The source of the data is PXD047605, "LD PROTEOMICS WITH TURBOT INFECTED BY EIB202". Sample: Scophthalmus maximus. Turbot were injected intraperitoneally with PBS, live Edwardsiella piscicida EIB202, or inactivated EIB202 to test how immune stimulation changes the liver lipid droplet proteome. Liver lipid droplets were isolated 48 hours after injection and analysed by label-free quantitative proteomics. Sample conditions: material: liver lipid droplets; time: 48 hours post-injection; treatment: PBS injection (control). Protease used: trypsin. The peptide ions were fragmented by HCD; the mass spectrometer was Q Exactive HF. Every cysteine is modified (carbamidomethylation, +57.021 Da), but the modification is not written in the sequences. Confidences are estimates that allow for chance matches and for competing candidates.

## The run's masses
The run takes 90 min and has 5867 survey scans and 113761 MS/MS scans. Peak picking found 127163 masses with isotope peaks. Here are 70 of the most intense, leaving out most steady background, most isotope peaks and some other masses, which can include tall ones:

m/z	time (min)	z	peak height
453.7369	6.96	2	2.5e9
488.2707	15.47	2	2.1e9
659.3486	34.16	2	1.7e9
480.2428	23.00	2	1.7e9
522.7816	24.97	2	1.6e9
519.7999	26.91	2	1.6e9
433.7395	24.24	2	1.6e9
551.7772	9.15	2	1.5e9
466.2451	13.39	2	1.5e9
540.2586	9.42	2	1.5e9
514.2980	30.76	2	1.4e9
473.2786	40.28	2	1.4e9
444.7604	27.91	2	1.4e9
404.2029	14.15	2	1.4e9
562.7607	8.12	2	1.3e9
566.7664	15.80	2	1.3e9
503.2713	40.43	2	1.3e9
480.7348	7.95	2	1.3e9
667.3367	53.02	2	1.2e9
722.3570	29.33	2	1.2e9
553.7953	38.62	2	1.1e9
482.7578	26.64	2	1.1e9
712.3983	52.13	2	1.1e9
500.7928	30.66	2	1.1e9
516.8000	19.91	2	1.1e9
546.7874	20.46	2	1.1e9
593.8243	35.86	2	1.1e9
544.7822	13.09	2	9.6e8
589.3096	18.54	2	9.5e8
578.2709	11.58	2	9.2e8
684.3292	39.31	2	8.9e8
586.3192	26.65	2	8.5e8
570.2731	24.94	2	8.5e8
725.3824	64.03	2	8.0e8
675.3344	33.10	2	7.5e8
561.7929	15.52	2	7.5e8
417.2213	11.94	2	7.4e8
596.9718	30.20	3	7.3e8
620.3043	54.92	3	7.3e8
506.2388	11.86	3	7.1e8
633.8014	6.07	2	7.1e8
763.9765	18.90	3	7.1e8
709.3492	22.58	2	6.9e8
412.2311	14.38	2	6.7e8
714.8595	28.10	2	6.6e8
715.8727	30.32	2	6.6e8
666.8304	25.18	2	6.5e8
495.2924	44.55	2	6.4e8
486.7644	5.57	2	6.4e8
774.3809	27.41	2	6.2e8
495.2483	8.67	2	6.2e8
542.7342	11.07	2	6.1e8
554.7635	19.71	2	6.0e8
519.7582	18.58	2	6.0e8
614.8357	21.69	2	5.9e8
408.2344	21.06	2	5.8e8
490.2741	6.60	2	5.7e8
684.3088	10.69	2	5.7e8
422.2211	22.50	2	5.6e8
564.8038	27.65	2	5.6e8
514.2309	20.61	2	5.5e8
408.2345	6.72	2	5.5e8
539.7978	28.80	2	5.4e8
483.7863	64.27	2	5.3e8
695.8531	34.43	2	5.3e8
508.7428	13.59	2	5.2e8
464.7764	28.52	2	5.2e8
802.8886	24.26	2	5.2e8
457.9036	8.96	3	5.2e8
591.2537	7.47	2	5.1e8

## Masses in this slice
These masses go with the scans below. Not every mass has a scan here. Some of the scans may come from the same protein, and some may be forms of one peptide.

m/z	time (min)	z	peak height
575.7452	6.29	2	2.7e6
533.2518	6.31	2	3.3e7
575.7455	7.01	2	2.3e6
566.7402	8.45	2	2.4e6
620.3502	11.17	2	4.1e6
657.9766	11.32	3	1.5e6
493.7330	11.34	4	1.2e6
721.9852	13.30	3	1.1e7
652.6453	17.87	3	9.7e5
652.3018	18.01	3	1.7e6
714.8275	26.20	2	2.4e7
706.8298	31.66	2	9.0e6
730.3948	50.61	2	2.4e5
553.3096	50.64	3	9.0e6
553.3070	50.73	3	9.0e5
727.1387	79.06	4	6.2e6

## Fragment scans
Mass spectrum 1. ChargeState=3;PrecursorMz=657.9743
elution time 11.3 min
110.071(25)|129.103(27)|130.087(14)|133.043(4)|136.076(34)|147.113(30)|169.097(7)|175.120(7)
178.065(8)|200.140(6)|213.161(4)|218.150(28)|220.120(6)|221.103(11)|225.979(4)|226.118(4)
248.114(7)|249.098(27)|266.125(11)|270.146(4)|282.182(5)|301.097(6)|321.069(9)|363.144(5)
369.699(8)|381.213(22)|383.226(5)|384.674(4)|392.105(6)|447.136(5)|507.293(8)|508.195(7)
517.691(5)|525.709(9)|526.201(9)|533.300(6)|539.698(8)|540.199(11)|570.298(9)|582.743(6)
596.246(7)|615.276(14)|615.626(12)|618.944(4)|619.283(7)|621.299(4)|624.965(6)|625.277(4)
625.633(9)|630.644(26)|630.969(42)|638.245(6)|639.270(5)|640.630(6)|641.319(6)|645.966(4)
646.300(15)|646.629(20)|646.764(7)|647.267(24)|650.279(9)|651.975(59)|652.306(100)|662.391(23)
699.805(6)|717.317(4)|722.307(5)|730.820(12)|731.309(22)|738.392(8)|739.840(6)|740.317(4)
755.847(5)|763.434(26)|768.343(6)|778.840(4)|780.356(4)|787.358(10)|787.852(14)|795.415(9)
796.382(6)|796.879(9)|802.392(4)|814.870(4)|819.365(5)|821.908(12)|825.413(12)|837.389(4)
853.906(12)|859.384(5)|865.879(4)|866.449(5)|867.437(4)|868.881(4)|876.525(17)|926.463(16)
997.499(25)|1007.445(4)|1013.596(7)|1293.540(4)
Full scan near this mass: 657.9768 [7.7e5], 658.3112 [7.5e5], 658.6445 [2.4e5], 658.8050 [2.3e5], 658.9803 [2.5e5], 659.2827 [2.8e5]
ID: QHNNCM[Oxidation]ASHLTPAIYAK
Confidence: confident
Close rivals: nothing close
Protein: Creatine kinase U-type, mitochondrial (F2P81_006426, A0A2U9BV69)
Matched peaks: 110.071 H immonium, 129.103 y1-H2O, 130.087 y1-NH3, 133.043 C(cam) immonium, 136.076 Y immonium, 147.113 y1, 169.097 int PA, 200.140 y2-H2O, 218.150 y2, 248.114 b2-H2O, 249.098 b2-NH3, 266.125 b2, 270.146 int TPA, 282.182 int PAI, 363.144 b3-NH3, 381.213 y3, 383.226 int LTPA, 507.293 y9++, 539.698 b9-H2O++, 540.199 b9-NH3++, 596.246 b10-H2O++, 646.764 b11-H2O++, 647.267 b11-NH3++, 651.975 parent-H2O+++, 652.306 parent-NH3+++, 662.391 y6, 730.820 b13-H2O++, 731.309 b13-NH3++, 763.434 y7, 787.358 b14-H2O++, 787.852 b14-NH3++, 796.879 y14++, 821.908 y15-CH4SO++, 853.906 y15++, 868.881 b15-H2O++, 876.525 y8

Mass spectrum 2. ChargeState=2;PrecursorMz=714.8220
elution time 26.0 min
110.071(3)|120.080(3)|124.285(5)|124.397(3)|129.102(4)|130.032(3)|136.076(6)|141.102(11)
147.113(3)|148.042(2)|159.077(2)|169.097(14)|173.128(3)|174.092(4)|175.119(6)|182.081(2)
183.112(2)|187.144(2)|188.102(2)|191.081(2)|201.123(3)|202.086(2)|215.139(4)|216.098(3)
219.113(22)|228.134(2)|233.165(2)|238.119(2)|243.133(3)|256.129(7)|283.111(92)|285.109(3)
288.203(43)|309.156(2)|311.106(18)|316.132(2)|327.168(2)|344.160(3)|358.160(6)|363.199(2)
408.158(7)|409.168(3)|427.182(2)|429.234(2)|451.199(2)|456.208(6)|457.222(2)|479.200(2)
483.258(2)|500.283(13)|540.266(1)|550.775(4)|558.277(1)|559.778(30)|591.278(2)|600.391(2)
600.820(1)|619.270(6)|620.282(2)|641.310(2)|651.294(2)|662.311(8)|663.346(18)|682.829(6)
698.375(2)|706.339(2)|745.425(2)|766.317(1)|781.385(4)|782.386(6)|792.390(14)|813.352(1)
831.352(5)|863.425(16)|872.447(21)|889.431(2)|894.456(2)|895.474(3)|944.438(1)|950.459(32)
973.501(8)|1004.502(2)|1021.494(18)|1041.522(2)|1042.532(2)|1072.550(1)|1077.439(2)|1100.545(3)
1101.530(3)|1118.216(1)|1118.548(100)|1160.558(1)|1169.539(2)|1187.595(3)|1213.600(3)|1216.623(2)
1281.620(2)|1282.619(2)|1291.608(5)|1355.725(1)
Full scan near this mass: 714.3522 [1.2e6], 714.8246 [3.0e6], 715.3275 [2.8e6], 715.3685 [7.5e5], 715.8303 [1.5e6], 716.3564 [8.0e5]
ID: M[Oxidation]YPASAEYPDLR
Confidence: fairly confident
Close rivals: nothing close
Protein: Creatine kinase U-type, mitochondrial (F2P81_006426, A0A2U9BV69)
Matched peaks: 136.076 Y immonium, 141.102 int PA-CO, 159.077 int AS, 169.097 int PA, 175.119 y1, 238.119 int PAS-H2O, 256.129 int PAS, 283.111 a2, 288.203 y2, 311.106 b2, 327.168 int PASA, 344.160 b3-CH4SO, 408.158 b3, 451.199 a4, 456.208 int PASAE, 479.200 b4, 483.258 y4-NH3, 500.283 y4, 550.775 y10-H2O++, 559.778 y10++, 619.270 int PASAEY, 641.310 y11++, 663.346 y5, 682.829 parent-CH4SO++, 792.390 y6, 863.425 y7, 950.459 y8, 1021.494 y9, 1100.545 y10-H2O, 1101.530 y10-NH3, 1118.548 y10, 1281.620 y11, 1282.619 y11 isotope
Probable second peptide in the scan: IEDVTPIPSDSTR (2+), giving 243.133 b2, 358.160 b3, 363.199 y3, 558.277 b5, 662.311 y6, 872.447 y8, 973.501 y9, 1187.595 y11

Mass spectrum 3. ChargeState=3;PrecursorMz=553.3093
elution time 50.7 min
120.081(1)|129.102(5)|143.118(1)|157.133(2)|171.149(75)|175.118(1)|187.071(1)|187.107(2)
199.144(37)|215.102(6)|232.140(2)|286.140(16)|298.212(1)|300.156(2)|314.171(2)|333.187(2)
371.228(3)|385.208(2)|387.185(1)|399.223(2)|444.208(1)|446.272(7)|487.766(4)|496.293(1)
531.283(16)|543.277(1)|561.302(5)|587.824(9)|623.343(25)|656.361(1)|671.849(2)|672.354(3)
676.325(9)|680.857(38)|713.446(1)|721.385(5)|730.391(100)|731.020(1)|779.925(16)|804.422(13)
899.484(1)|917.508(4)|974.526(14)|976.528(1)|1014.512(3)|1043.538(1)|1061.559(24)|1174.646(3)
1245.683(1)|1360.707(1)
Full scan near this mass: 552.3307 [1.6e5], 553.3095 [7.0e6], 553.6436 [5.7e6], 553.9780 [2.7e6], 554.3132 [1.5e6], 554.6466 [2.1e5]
ID: VVVDALSGLKDDLTGR
Confidence: confident
Close rivals: nothing close
Protein: Creatine kinase U-type, mitochondrial (F2P81_006426, A0A2U9BV69)
Matched peaks: 171.149 a2, 175.118 y1, 187.071 int DA, 187.107 int VD-CO, 199.144 b2, 215.102 int VD, 232.140 y2, 286.140 int VDA, 298.212 b3, 300.156 int DAL, 314.171 int VVD, 333.187 y3, 371.228 int LSGL, 385.208 int VVDA, 387.185 int DALS, 399.223 int VDAL, 446.272 y4, 487.766 y9++, 531.283 y10++, 561.302 y5, 587.824 y11++, 623.343 y12++, 671.849 y13-H2O++, 672.354 y13-H2O++ isotope, 676.325 y6, 680.857 y13++, 721.385 y14-H2O++, 730.391 y14++, 779.925 y15++, 804.422 y7, 917.508 y8, 974.526 y9, 1061.559 y10, 1174.646 y11, 1245.683 y12, 1360.707 y13

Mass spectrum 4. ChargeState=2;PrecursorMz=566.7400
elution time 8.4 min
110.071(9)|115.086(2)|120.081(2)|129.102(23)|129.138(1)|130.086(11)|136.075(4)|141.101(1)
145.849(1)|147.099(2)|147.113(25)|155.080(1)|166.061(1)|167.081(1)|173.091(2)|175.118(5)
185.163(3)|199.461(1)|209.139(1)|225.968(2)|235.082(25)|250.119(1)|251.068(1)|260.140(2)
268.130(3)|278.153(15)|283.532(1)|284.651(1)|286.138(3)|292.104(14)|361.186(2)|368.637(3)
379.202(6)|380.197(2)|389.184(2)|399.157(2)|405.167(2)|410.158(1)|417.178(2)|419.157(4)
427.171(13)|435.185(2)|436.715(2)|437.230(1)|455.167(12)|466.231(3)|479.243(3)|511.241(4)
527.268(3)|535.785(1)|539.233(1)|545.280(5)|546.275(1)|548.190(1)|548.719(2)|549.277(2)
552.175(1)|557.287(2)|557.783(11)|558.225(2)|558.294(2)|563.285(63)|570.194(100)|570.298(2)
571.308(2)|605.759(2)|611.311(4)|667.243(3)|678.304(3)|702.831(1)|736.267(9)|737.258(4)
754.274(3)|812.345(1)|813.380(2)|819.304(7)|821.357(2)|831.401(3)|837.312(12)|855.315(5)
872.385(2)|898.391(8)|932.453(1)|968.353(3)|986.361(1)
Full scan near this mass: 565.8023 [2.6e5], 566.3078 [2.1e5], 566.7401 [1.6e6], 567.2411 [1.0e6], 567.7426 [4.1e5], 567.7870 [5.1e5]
ID: HN[Ammonia-loss]GYDPSTMK
Confidence: leaning
Close rivals: nothing close
Protein: Creatine kinase U-type, mitochondrial (F2P81_006426, A0A2U9BV69), if the peptide is right
Matched peaks: 110.071 H immonium, 129.102 y1-H2O, 130.086 y1-NH3, 136.075 Y immonium, 147.113 y1, 235.082 b2, 260.140 y2-H2O, 268.130 int PST-H2O, 278.153 y2, 286.138 int PST, 292.104 b3, 361.186 y3-H2O, 368.637 b7-H2O++, 379.202 y3, 417.178 int PSTM, 419.157 b8-H2O++, 427.171 a4, 455.167 b4, 466.231 y4, 545.280 y5-H2O, 552.175 b5-H2O, 558.225 parent-NH3++, 563.285 y5, 570.194 b5, 667.243 b6, 678.304 y6, 736.267 b7-H2O, 737.258 b7-NH3, 754.274 b7, 837.312 b8-H2O, 855.315 b8, 898.391 y8, 968.353 b9-H2O, 986.361 b9

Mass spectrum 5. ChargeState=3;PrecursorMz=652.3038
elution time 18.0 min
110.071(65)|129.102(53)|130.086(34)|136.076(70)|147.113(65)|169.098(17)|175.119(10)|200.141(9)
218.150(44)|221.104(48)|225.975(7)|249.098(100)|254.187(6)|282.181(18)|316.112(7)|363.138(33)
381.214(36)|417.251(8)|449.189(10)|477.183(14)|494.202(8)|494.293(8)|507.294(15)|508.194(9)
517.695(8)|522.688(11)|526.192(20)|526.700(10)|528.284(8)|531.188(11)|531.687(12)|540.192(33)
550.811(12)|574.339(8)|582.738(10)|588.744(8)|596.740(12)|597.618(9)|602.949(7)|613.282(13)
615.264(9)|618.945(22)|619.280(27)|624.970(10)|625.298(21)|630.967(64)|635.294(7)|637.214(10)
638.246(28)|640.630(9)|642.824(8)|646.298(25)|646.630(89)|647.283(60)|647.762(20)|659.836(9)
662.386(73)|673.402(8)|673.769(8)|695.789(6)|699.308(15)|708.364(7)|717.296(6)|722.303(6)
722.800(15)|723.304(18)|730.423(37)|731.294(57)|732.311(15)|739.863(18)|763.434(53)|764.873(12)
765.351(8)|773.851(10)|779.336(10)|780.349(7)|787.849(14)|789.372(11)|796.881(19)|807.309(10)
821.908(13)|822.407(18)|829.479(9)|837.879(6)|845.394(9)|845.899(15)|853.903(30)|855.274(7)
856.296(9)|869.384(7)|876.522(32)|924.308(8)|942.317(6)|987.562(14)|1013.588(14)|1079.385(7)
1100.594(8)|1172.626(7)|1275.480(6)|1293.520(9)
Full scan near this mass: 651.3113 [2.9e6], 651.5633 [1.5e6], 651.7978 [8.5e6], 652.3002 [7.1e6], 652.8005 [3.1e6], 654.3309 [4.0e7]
Compared with scan 1, this peptide measures about 17.01 Da lighter. Recurring here: that scan's y2, y3, y6, y7, y8, y9++, y14++ and y15++.
ID: [Gln->pyro-Glu]-QHNNCM[Oxidation]ASHLTPAIYAK
Confidence: confident
Close rivals: nothing close
Protein: Creatine kinase U-type, mitochondrial (F2P81_006426, A0A2U9BV69)
Matched peaks: 110.071 H immonium, 129.102 y1-H2O, 130.086 y1-NH3, 136.076 Y immonium, 147.113 y1, 169.098 int PA, 200.141 y2-H2O, 218.150 y2, 221.104 a2, 249.098 b2, 282.181 int PAI, 363.138 b3, 381.214 y3, 449.189 a4, 477.183 b4, 494.293 y4, 507.294 y9++, 531.188 b9-H2O++, 531.687 b9-NH3++, 540.192 b9++, 550.811 y10++, 596.740 b10++, 630.967 parent-CH4SO+++, 637.214 b5, 638.246 b11-H2O++, 646.298 parent-H2O+++, 646.630 parent-NH3+++, 659.836 y12++, 662.386 y6, 695.789 b12++, 722.303 b13-H2O++, 722.800 b13-NH3++, 723.304 b13-NH3++ isotope, 731.294 b13++, 739.863 y13++, 763.434 y7, 779.336 b14-NH3++, 787.849 b14++, 796.881 y14++, 821.908 y15-CH4SO++, 822.407 y15-CH4SO++ isotope, 845.394 y15-NH3++, 845.899 y15-NH3++ isotope, 853.903 y15++, 855.274 b7, 869.384 b15++, 876.522 y8, 924.308 b8-H2O, 942.317 b8, 1013.588 y9, 1079.385 b9, 1100.594 y10, 1275.480 b11-H2O, 1293.520 b11

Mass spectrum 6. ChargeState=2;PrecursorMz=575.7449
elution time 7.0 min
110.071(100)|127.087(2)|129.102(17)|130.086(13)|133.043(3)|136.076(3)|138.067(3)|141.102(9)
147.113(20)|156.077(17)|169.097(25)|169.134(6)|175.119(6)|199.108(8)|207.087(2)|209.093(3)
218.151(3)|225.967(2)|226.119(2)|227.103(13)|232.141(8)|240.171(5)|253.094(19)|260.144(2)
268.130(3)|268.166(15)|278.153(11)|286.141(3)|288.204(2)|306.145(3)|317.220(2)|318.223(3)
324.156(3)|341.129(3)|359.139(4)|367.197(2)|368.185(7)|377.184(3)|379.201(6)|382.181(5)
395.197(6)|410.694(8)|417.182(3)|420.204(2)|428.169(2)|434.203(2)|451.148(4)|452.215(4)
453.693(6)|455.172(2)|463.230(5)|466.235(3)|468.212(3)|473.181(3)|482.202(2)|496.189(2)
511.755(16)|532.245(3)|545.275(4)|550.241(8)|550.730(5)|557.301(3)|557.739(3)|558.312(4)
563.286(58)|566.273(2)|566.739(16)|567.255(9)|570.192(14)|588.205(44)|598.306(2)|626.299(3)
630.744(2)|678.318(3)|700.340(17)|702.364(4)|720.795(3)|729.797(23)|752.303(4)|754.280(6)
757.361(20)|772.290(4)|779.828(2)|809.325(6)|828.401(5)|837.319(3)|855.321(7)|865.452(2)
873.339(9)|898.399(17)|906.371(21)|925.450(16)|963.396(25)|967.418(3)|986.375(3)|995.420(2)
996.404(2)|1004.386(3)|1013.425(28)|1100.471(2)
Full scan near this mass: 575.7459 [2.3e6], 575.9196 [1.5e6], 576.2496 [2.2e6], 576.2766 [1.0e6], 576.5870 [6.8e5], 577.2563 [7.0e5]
ID: HN[Deamidated]GYDPSTMK
Confidence: confident
Close rivals: nothing close
Protein: Creatine kinase U-type, mitochondrial (F2P81_006426, A0A2U9BV69)
Matched peaks: 110.071 H immonium, 129.102 y1-H2O, 130.086 y1-NH3, 136.076 Y immonium, 147.113 y1, 253.094 b2, 260.144 y2-H2O, 268.130 int PST-H2O, 278.153 y2, 286.141 int PST, 379.201 y3, 417.182 int PSTM, 428.169 b8-H2O++, 451.148 int N[Deamidated]GYD, 455.172 b4-H2O, 466.235 y4, 473.181 b4, 545.275 y5-H2O, 563.286 y5, 566.739 parent-H2O++, 570.192 b5-H2O, 588.205 b5, 678.318 y6, 754.280 b7-H2O, 772.290 b7, 855.321 b8-H2O, 873.339 b8, 898.399 y8, 986.375 b9-H2O, 995.420 y9-H2O, 996.404 y9-NH3, 1004.386 b9, 1013.425 y9

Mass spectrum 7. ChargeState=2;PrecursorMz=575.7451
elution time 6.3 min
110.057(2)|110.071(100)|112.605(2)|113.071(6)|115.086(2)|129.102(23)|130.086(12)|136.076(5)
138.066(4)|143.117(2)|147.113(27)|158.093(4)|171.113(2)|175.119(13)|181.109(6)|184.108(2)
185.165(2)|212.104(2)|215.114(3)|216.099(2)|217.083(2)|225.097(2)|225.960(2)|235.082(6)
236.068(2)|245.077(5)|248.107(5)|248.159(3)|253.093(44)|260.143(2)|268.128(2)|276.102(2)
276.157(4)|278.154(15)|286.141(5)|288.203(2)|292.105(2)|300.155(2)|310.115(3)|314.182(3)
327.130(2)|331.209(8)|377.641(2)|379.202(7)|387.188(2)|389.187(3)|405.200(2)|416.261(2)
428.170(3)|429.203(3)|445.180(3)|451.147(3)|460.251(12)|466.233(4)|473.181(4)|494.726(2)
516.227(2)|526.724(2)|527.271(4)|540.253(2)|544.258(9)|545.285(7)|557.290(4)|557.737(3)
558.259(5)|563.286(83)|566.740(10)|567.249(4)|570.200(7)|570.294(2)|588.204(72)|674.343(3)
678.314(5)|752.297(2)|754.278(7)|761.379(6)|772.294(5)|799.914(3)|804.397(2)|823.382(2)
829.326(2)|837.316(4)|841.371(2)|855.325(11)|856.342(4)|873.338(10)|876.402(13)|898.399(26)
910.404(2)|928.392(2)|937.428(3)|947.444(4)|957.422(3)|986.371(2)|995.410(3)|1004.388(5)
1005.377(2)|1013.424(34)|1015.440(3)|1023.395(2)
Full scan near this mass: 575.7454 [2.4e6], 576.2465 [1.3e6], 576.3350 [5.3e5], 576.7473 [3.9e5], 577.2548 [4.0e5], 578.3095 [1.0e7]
The same precursor as scan 6. The peaks in common include that scan's y1, y2, y3, y4, y5, y6, y8 and y9.
ID: HN[Deamidated]GYDPSTMK
Confidence: confident
Close rivals: nothing close
Protein: Creatine kinase U-type, mitochondrial (F2P81_006426, A0A2U9BV69)
Matched peaks: 110.071 H immonium, 129.102 y1-H2O, 130.086 y1-NH3, 136.076 Y immonium, 147.113 y1, 225.097 a2, 235.082 b2-H2O, 236.068 b2-NH3, 253.093 b2, 260.143 y2-H2O, 268.128 int PST-H2O, 278.154 y2, 286.141 int PST, 292.105 b3-H2O, 310.115 b3, 377.641 b7-H2O++, 379.202 y3, 428.170 b8-H2O++, 445.180 a4, 451.147 int N[Deamidated]GYD, 466.233 y4, 473.181 b4, 563.286 y5, 566.740 parent-H2O++, 570.200 b5-H2O, 588.204 b5, 678.314 y6, 754.278 b7-H2O, 772.294 b7, 841.371 y7, 855.325 b8-H2O, 873.338 b8, 898.399 y8, 986.371 b9-H2O, 995.410 y9-H2O, 1004.388 b9, 1013.424 y9

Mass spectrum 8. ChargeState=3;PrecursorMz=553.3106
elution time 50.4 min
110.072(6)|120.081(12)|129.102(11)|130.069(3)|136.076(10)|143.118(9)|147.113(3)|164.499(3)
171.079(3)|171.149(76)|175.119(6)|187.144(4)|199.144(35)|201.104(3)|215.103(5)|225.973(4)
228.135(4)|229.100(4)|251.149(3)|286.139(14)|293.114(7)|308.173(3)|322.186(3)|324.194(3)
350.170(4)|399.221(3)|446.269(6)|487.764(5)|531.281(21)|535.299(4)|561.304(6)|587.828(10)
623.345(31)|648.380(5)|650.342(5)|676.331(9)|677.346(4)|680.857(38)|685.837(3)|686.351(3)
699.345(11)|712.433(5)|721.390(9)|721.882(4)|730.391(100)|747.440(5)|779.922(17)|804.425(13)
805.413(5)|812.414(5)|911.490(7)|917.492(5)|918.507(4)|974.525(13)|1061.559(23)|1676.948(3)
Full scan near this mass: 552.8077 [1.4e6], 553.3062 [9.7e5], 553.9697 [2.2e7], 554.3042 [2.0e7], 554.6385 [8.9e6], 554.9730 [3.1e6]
The same precursor as scan 3 and at about the same time. Recurring here: scan 3's y9++, y10, y10++, y11++, y12++, y13++, y14++ and y15++.
ID: VVVDALSGLKDDLTGR
Confidence: confident
Close rivals: nothing close
Protein: Creatine kinase U-type, mitochondrial (F2P81_006426, A0A2U9BV69)
Matched peaks: 171.149 a2, 175.119 y1, 199.144 b2, 215.103 int VD, 286.139 int VDA, 399.221 int VDAL, 446.269 y4, 487.764 y9++, 531.281 y10++, 561.304 y5, 587.828 y11++, 623.345 y12++, 676.331 y6, 680.857 y13++, 721.390 y14-H2O++, 721.882 y14-NH3++, 730.391 y14++, 779.922 y15++, 804.425 y7, 917.492 y8, 974.525 y9, 1061.559 y10

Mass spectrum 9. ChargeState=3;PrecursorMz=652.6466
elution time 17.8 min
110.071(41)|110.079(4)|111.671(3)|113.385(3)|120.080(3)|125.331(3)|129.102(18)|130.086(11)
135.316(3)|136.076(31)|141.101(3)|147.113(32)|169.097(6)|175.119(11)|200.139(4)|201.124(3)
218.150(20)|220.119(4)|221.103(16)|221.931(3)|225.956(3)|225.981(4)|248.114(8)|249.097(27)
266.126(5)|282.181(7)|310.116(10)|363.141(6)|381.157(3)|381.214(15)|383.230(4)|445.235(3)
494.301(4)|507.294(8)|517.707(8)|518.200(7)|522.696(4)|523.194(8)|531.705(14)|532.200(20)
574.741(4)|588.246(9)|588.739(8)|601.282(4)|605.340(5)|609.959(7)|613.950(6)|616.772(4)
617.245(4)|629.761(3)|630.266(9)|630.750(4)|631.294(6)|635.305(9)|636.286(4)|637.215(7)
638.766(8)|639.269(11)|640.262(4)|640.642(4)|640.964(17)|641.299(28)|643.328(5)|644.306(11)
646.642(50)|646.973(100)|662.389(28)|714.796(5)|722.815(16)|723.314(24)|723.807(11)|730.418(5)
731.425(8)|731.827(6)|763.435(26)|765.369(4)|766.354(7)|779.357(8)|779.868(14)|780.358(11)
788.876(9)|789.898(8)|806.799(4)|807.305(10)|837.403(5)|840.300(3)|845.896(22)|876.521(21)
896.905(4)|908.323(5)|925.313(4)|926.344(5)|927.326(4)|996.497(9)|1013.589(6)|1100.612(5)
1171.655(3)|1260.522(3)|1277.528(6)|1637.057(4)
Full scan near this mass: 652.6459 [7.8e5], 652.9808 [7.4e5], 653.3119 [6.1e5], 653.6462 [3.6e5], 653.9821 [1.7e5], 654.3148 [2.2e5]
Compared with scan 1, this peptide measures about 15.98 Da lighter. The peaks in common include scan 1's b2, y1, y2, y3, y6, y7, y8 and y9++. Moved by the same mass, divided by the ion's charge: that scan's y14++ to 788.876, y15++ to 845.896.
ID: QHNNCMASHLTPAIYAK
Confidence: confident
Close rivals: nothing close
Protein: Creatine kinase U-type, mitochondrial (F2P81_006426, A0A2U9BV69)
Matched peaks: 110.071 H immonium, 129.102 y1-H2O, 130.086 y1-NH3, 136.076 Y immonium, 141.101 int PA-CO, 147.113 y1, 169.097 int PA, 200.139 y2-H2O, 201.124 y2-NH3, 218.150 y2, 248.114 b2-H2O, 249.097 b2-NH3, 266.126 b2, 282.181 int PAI, 363.141 b3-NH3, 381.214 y3, 383.230 int LTPA, 494.301 y4, 507.294 y9++, 531.705 b9-H2O++, 532.200 b9-NH3++, 588.246 b10-H2O++, 588.739 b10-NH3++, 609.959 y16+++, 637.215 b5-NH3, 638.766 b11-H2O++, 639.269 b11-NH3++, 643.328 y12-NH3++, 646.642 parent-H2O+++, 646.973 parent-NH3+++, 662.389 y6, 722.815 b13-H2O++, 723.314 b13-NH3++, 731.827 b13++, 763.435 y7, 779.357 b14-H2O++, 779.868 y14-H2O++, 788.876 y14++, 837.403 y15-NH3++, 845.896 y15++, 876.521 y8, 896.905 b16-NH3++, 1013.589 y9, 1100.612 y10, 1171.655 y11, 1277.528 b11-NH3

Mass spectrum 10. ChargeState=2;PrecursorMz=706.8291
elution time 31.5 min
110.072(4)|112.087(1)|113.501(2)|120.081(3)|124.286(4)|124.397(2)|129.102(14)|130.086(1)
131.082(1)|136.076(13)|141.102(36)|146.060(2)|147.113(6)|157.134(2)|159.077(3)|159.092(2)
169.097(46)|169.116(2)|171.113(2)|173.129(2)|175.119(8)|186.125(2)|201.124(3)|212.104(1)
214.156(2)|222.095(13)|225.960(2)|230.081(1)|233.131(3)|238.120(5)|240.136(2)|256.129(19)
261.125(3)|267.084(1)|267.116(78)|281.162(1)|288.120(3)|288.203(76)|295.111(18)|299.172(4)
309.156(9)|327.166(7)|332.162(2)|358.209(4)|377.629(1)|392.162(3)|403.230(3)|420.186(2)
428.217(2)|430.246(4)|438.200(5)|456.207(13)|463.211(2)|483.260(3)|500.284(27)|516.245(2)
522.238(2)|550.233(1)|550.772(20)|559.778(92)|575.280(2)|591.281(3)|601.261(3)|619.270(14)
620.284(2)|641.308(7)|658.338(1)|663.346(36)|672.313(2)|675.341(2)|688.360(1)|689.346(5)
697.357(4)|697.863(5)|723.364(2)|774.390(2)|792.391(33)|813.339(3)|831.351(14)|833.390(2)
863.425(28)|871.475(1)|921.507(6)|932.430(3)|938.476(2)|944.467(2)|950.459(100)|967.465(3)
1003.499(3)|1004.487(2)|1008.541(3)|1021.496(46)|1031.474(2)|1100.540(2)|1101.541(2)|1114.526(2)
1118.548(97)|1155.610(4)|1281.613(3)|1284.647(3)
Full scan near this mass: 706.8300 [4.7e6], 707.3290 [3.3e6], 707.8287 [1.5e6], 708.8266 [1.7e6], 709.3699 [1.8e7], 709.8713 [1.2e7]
Compared with scan 2, this peptide measures about 15.99 Da lighter. Recurring here: scan 2's y6, y7, y8, y9, y10, y10++, y11 and y11++. Shifted by that mass: scan 2's b3 to 392.162.
ID: MYPASAEYPDLR
Confidence: confident
Close rivals: nothing close
Protein: Creatine kinase U-type, mitochondrial (F2P81_006426, A0A2U9BV69)
Matched peaks: 112.087 R-NH3 immonium, 131.082 int AS-CO, 136.076 Y immonium, 141.102 int PA-CO, 159.077 int AS, 169.097 int PA, 175.119 y1, 238.120 int PAS-H2O, 256.129 int PAS, 261.125 int YP, 267.116 a2, 288.120 int SAE, 288.203 y2, 295.111 b2, 327.166 int PASA, 332.162 int YPA, 392.162 b3, 403.230 y3, 456.207 int PASAE, 483.260 y4-NH3, 500.284 y4, 522.238 a5, 550.233 b5, 550.772 y10-H2O++, 559.778 y10++, 619.270 int PASAEY, 641.308 y11++, 663.346 y5, 792.391 y6, 863.425 y7, 950.459 y8, 1021.496 y9, 1100.540 y10-H2O, 1101.541 y10-H2O isotope, 1118.548 y10, 1281.613 y11

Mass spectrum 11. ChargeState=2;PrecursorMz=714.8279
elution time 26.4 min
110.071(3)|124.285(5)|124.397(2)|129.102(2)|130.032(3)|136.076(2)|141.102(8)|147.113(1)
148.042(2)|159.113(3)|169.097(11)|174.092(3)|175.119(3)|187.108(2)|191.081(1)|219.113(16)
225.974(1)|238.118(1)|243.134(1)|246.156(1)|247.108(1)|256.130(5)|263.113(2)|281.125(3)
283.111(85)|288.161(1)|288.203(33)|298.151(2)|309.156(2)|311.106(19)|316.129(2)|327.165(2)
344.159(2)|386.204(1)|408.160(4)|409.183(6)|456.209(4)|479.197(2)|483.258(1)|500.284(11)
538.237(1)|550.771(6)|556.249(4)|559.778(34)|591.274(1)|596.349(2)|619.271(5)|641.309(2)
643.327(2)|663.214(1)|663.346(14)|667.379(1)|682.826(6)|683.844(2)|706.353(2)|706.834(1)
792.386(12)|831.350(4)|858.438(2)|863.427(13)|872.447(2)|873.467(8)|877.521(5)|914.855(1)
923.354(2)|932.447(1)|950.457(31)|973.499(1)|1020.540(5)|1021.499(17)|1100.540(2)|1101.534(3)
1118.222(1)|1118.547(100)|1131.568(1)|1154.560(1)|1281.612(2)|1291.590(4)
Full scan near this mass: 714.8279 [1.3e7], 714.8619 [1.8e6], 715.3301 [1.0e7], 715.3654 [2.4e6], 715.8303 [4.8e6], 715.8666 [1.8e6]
The same precursor as scan 2 and at about the same time. Shared peaks include scan 2's y6, y7, y8, y9, y10, y10++, y11 and y11++.
ID: M[Oxidation]YPASAEYPDLR
Confidence: confident
Close rivals: nothing close
Protein: Creatine kinase U-type, mitochondrial (F2P81_006426, A0A2U9BV69)
Matched peaks: 136.076 Y immonium, 141.102 int PA-CO, 169.097 int PA, 175.119 y1, 238.118 int PAS-H2O, 247.108 b2-CH4SO, 256.130 int PAS, 283.111 a2, 288.203 y2, 311.106 b2, 327.165 int PASA, 344.159 b3-CH4SO, 386.204 y3-NH3, 408.160 b3, 456.209 int PASAE, 479.197 b4, 483.258 y4-NH3, 500.284 y4, 550.771 y10-H2O++, 559.778 y10++, 619.271 int PASAEY, 641.309 y11++, 663.346 y5, 682.826 parent-CH4SO++, 792.386 y6, 863.427 y7, 932.447 y8-H2O, 950.457 y8, 1021.499 y9, 1100.540 y10-H2O, 1101.534 y10-H2O isotope, 1118.547 y10, 1281.612 y11

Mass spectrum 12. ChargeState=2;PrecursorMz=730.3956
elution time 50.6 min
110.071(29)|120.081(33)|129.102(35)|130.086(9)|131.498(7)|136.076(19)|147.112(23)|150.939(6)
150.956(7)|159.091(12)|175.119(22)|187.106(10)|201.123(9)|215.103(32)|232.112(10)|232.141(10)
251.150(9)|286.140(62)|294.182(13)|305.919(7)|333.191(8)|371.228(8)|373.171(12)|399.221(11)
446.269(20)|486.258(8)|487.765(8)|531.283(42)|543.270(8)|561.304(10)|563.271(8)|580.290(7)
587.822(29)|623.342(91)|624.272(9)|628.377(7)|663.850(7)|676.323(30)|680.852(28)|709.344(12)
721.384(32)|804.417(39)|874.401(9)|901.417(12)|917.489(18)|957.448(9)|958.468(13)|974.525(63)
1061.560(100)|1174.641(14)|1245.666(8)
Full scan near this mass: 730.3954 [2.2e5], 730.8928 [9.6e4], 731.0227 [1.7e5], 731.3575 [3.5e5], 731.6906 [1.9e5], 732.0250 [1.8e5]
Compared with scan 3, the neutral mass is about 198.13 Da lighter. Shared peaks include that scan's y9++, y10, y10++, y11, y11++, y12, y12++ and y13++.
ID: VDALSGLKDDLTGR
Confidence: confident
Close rivals: nothing close
Protein: Creatine kinase U-type, mitochondrial (F2P81_006426, A0A2U9BV69)
Matched peaks: 175.119 y1, 187.106 a2, 201.123 int LS, 215.103 b2, 232.141 y2, 286.140 b3, 333.191 y3, 371.228 a4, 399.221 b4, 446.269 y4, 486.258 b5, 487.765 y9++, 531.283 y10++, 543.270 b6, 561.304 y5, 587.822 y11++, 623.342 y12++, 676.323 y6, 680.852 y13++, 721.384 parent-H2O++, 804.417 y7, 917.489 y8, 974.525 y9, 1061.560 y10, 1174.641 y11, 1245.666 y12

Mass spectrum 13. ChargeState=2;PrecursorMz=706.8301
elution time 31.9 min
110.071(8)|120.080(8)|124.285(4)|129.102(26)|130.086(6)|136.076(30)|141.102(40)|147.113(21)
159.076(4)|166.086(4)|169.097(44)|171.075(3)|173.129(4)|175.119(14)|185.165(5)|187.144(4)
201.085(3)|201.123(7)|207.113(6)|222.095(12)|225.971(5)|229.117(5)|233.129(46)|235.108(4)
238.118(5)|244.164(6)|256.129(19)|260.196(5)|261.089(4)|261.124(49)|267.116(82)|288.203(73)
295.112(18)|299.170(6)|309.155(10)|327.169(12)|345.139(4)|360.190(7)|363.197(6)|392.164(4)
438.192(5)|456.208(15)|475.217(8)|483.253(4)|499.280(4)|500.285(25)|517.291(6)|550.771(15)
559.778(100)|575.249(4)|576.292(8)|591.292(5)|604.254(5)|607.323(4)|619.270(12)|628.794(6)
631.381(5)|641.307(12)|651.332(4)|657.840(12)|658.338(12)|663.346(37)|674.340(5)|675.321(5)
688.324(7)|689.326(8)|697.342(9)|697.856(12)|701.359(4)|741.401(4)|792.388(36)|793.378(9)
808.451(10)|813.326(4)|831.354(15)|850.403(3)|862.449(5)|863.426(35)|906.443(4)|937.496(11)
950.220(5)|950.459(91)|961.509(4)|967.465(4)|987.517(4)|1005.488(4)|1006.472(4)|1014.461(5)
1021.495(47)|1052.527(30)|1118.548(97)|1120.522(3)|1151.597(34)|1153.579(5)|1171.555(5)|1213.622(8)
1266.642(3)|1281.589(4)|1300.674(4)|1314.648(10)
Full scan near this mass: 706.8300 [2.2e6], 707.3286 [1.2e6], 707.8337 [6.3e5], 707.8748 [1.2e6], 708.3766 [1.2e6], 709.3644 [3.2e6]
The same precursor as scan 10 and at about the same time. Shared peaks include scan 10's y5, y6, y7, y8, y9, y10, y10++ and y11++.
ID: MYPASAEYPDLR
Confidence: confident
Close rivals: nothing close
Protein: Creatine kinase U-type, mitochondrial (F2P81_006426, A0A2U9BV69)
Matched peaks: 136.076 Y immonium, 141.102 int PA-CO, 159.076 int AS, 169.097 int PA, 175.119 y1, 201.085 int AE, 201.123 int DL-CO, 229.117 int DL, 233.129 int YP-CO, 238.118 int PAS-H2O, 256.129 int PAS, 261.124 int YP, 267.116 a2, 288.203 y2, 295.112 b2, 327.169 int PASA, 392.164 b3, 456.208 int PASAE, 483.253 y4-NH3, 500.285 y4, 550.771 y10-H2O++, 559.778 y10++, 619.270 int PASAEY, 641.307 y11++, 663.346 y5, 792.388 y6, 863.426 y7, 950.459 y8, 1021.495 y9, 1118.548 y10

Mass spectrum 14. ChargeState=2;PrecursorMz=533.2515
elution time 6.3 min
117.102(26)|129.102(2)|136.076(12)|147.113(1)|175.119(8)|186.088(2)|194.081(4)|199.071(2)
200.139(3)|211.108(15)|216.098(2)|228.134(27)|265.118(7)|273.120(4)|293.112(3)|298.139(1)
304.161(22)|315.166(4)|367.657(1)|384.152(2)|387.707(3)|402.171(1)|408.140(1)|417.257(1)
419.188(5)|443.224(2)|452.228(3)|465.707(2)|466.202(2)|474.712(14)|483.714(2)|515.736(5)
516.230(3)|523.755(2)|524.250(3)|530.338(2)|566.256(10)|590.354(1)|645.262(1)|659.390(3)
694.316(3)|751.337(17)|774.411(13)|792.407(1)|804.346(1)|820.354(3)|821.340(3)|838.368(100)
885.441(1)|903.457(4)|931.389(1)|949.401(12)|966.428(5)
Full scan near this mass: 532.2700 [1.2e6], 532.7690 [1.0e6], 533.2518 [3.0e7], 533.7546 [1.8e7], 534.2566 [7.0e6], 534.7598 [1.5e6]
ID: VQSGQFDER
Confidence: confident
Close rivals: nothing close
Protein: Creatine kinase U-type, mitochondrial (F2P81_006426, A0A2U9BV69)
Matched peaks: 175.119 y1, 186.088 int GQ, 200.139 a2, 211.108 b2-NH3, 216.098 int QS, 228.134 b2, 273.120 int QSG, 298.139 b3-NH3, 304.161 y2, 315.166 b3, 367.657 y6-NH3++, 419.188 y3, 474.712 y8-H2O++, 483.714 y8++, 524.250 parent-H2O++, 566.256 y4, 694.316 y5, 751.337 y6, 820.354 y7-H2O, 821.340 y7-NH3, 838.368 y7, 949.401 y8-NH3, 966.428 y8
Probable second peptide in the scan: YEDEINKR (2+), giving 293.112 b2, 408.140 b3, 417.257 y3, 530.338 y4, 774.411 y6, 903.457 y7

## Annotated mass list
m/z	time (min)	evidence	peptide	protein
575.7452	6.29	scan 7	HN[Deamidated]GYDPSTMK	Creatine kinase U-type, mitochondrial (A0A2U9BV69)
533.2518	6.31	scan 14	VQSGQFDER	Creatine kinase U-type, mitochondrial (A0A2U9BV69)
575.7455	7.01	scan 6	HN[Deamidated]GYDPSTMK	Creatine kinase U-type, mitochondrial (A0A2U9BV69)
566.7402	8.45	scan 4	HN[Ammonia-loss]GYDPSTMK (uncertain)	Creatine kinase U-type, mitochondrial (A0A2U9BV69), if the peptide is right
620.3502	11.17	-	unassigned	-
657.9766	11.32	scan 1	QHNNCM[Oxidation]ASHLTPAIYAK	Creatine kinase U-type, mitochondrial (A0A2U9BV69)
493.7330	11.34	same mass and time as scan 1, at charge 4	QHNNCM[Oxidation]ASHLTPAIYAK	Creatine kinase U-type, mitochondrial (A0A2U9BV69)
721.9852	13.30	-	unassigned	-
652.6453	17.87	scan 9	QHNNCMASHLTPAIYAK	Creatine kinase U-type, mitochondrial (A0A2U9BV69)
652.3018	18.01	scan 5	[Gln->pyro-Glu]-QHNNCM[Oxidation]ASHLTPAIYAK	Creatine kinase U-type, mitochondrial (A0A2U9BV69)
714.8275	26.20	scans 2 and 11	M[Oxidation]YPASAEYPDLR	Creatine kinase U-type, mitochondrial (A0A2U9BV69)
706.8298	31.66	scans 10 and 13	MYPASAEYPDLR	Creatine kinase U-type, mitochondrial (A0A2U9BV69)
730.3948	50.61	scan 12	VDALSGLKDDLTGR	Creatine kinase U-type, mitochondrial (A0A2U9BV69)
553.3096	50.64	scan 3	VVVDALSGLKDDLTGR	Creatine kinase U-type, mitochondrial (A0A2U9BV69)
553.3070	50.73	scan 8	VVVDALSGLKDDLTGR	Creatine kinase U-type, mitochondrial (A0A2U9BV69)
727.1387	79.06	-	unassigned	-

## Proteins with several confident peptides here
- Scans 1, 2, 3, 5, 6, 7, 8, 9, 10, 11, 12, 13 and 14: 6 peptides of Creatine kinase U-type, mitochondrial (F2P81_006426, A0A2U9BV69). These scans cover residues 45-73, 129-138, 148-156 and 189-204 of its 415 residues. Scan 4 may belong here too.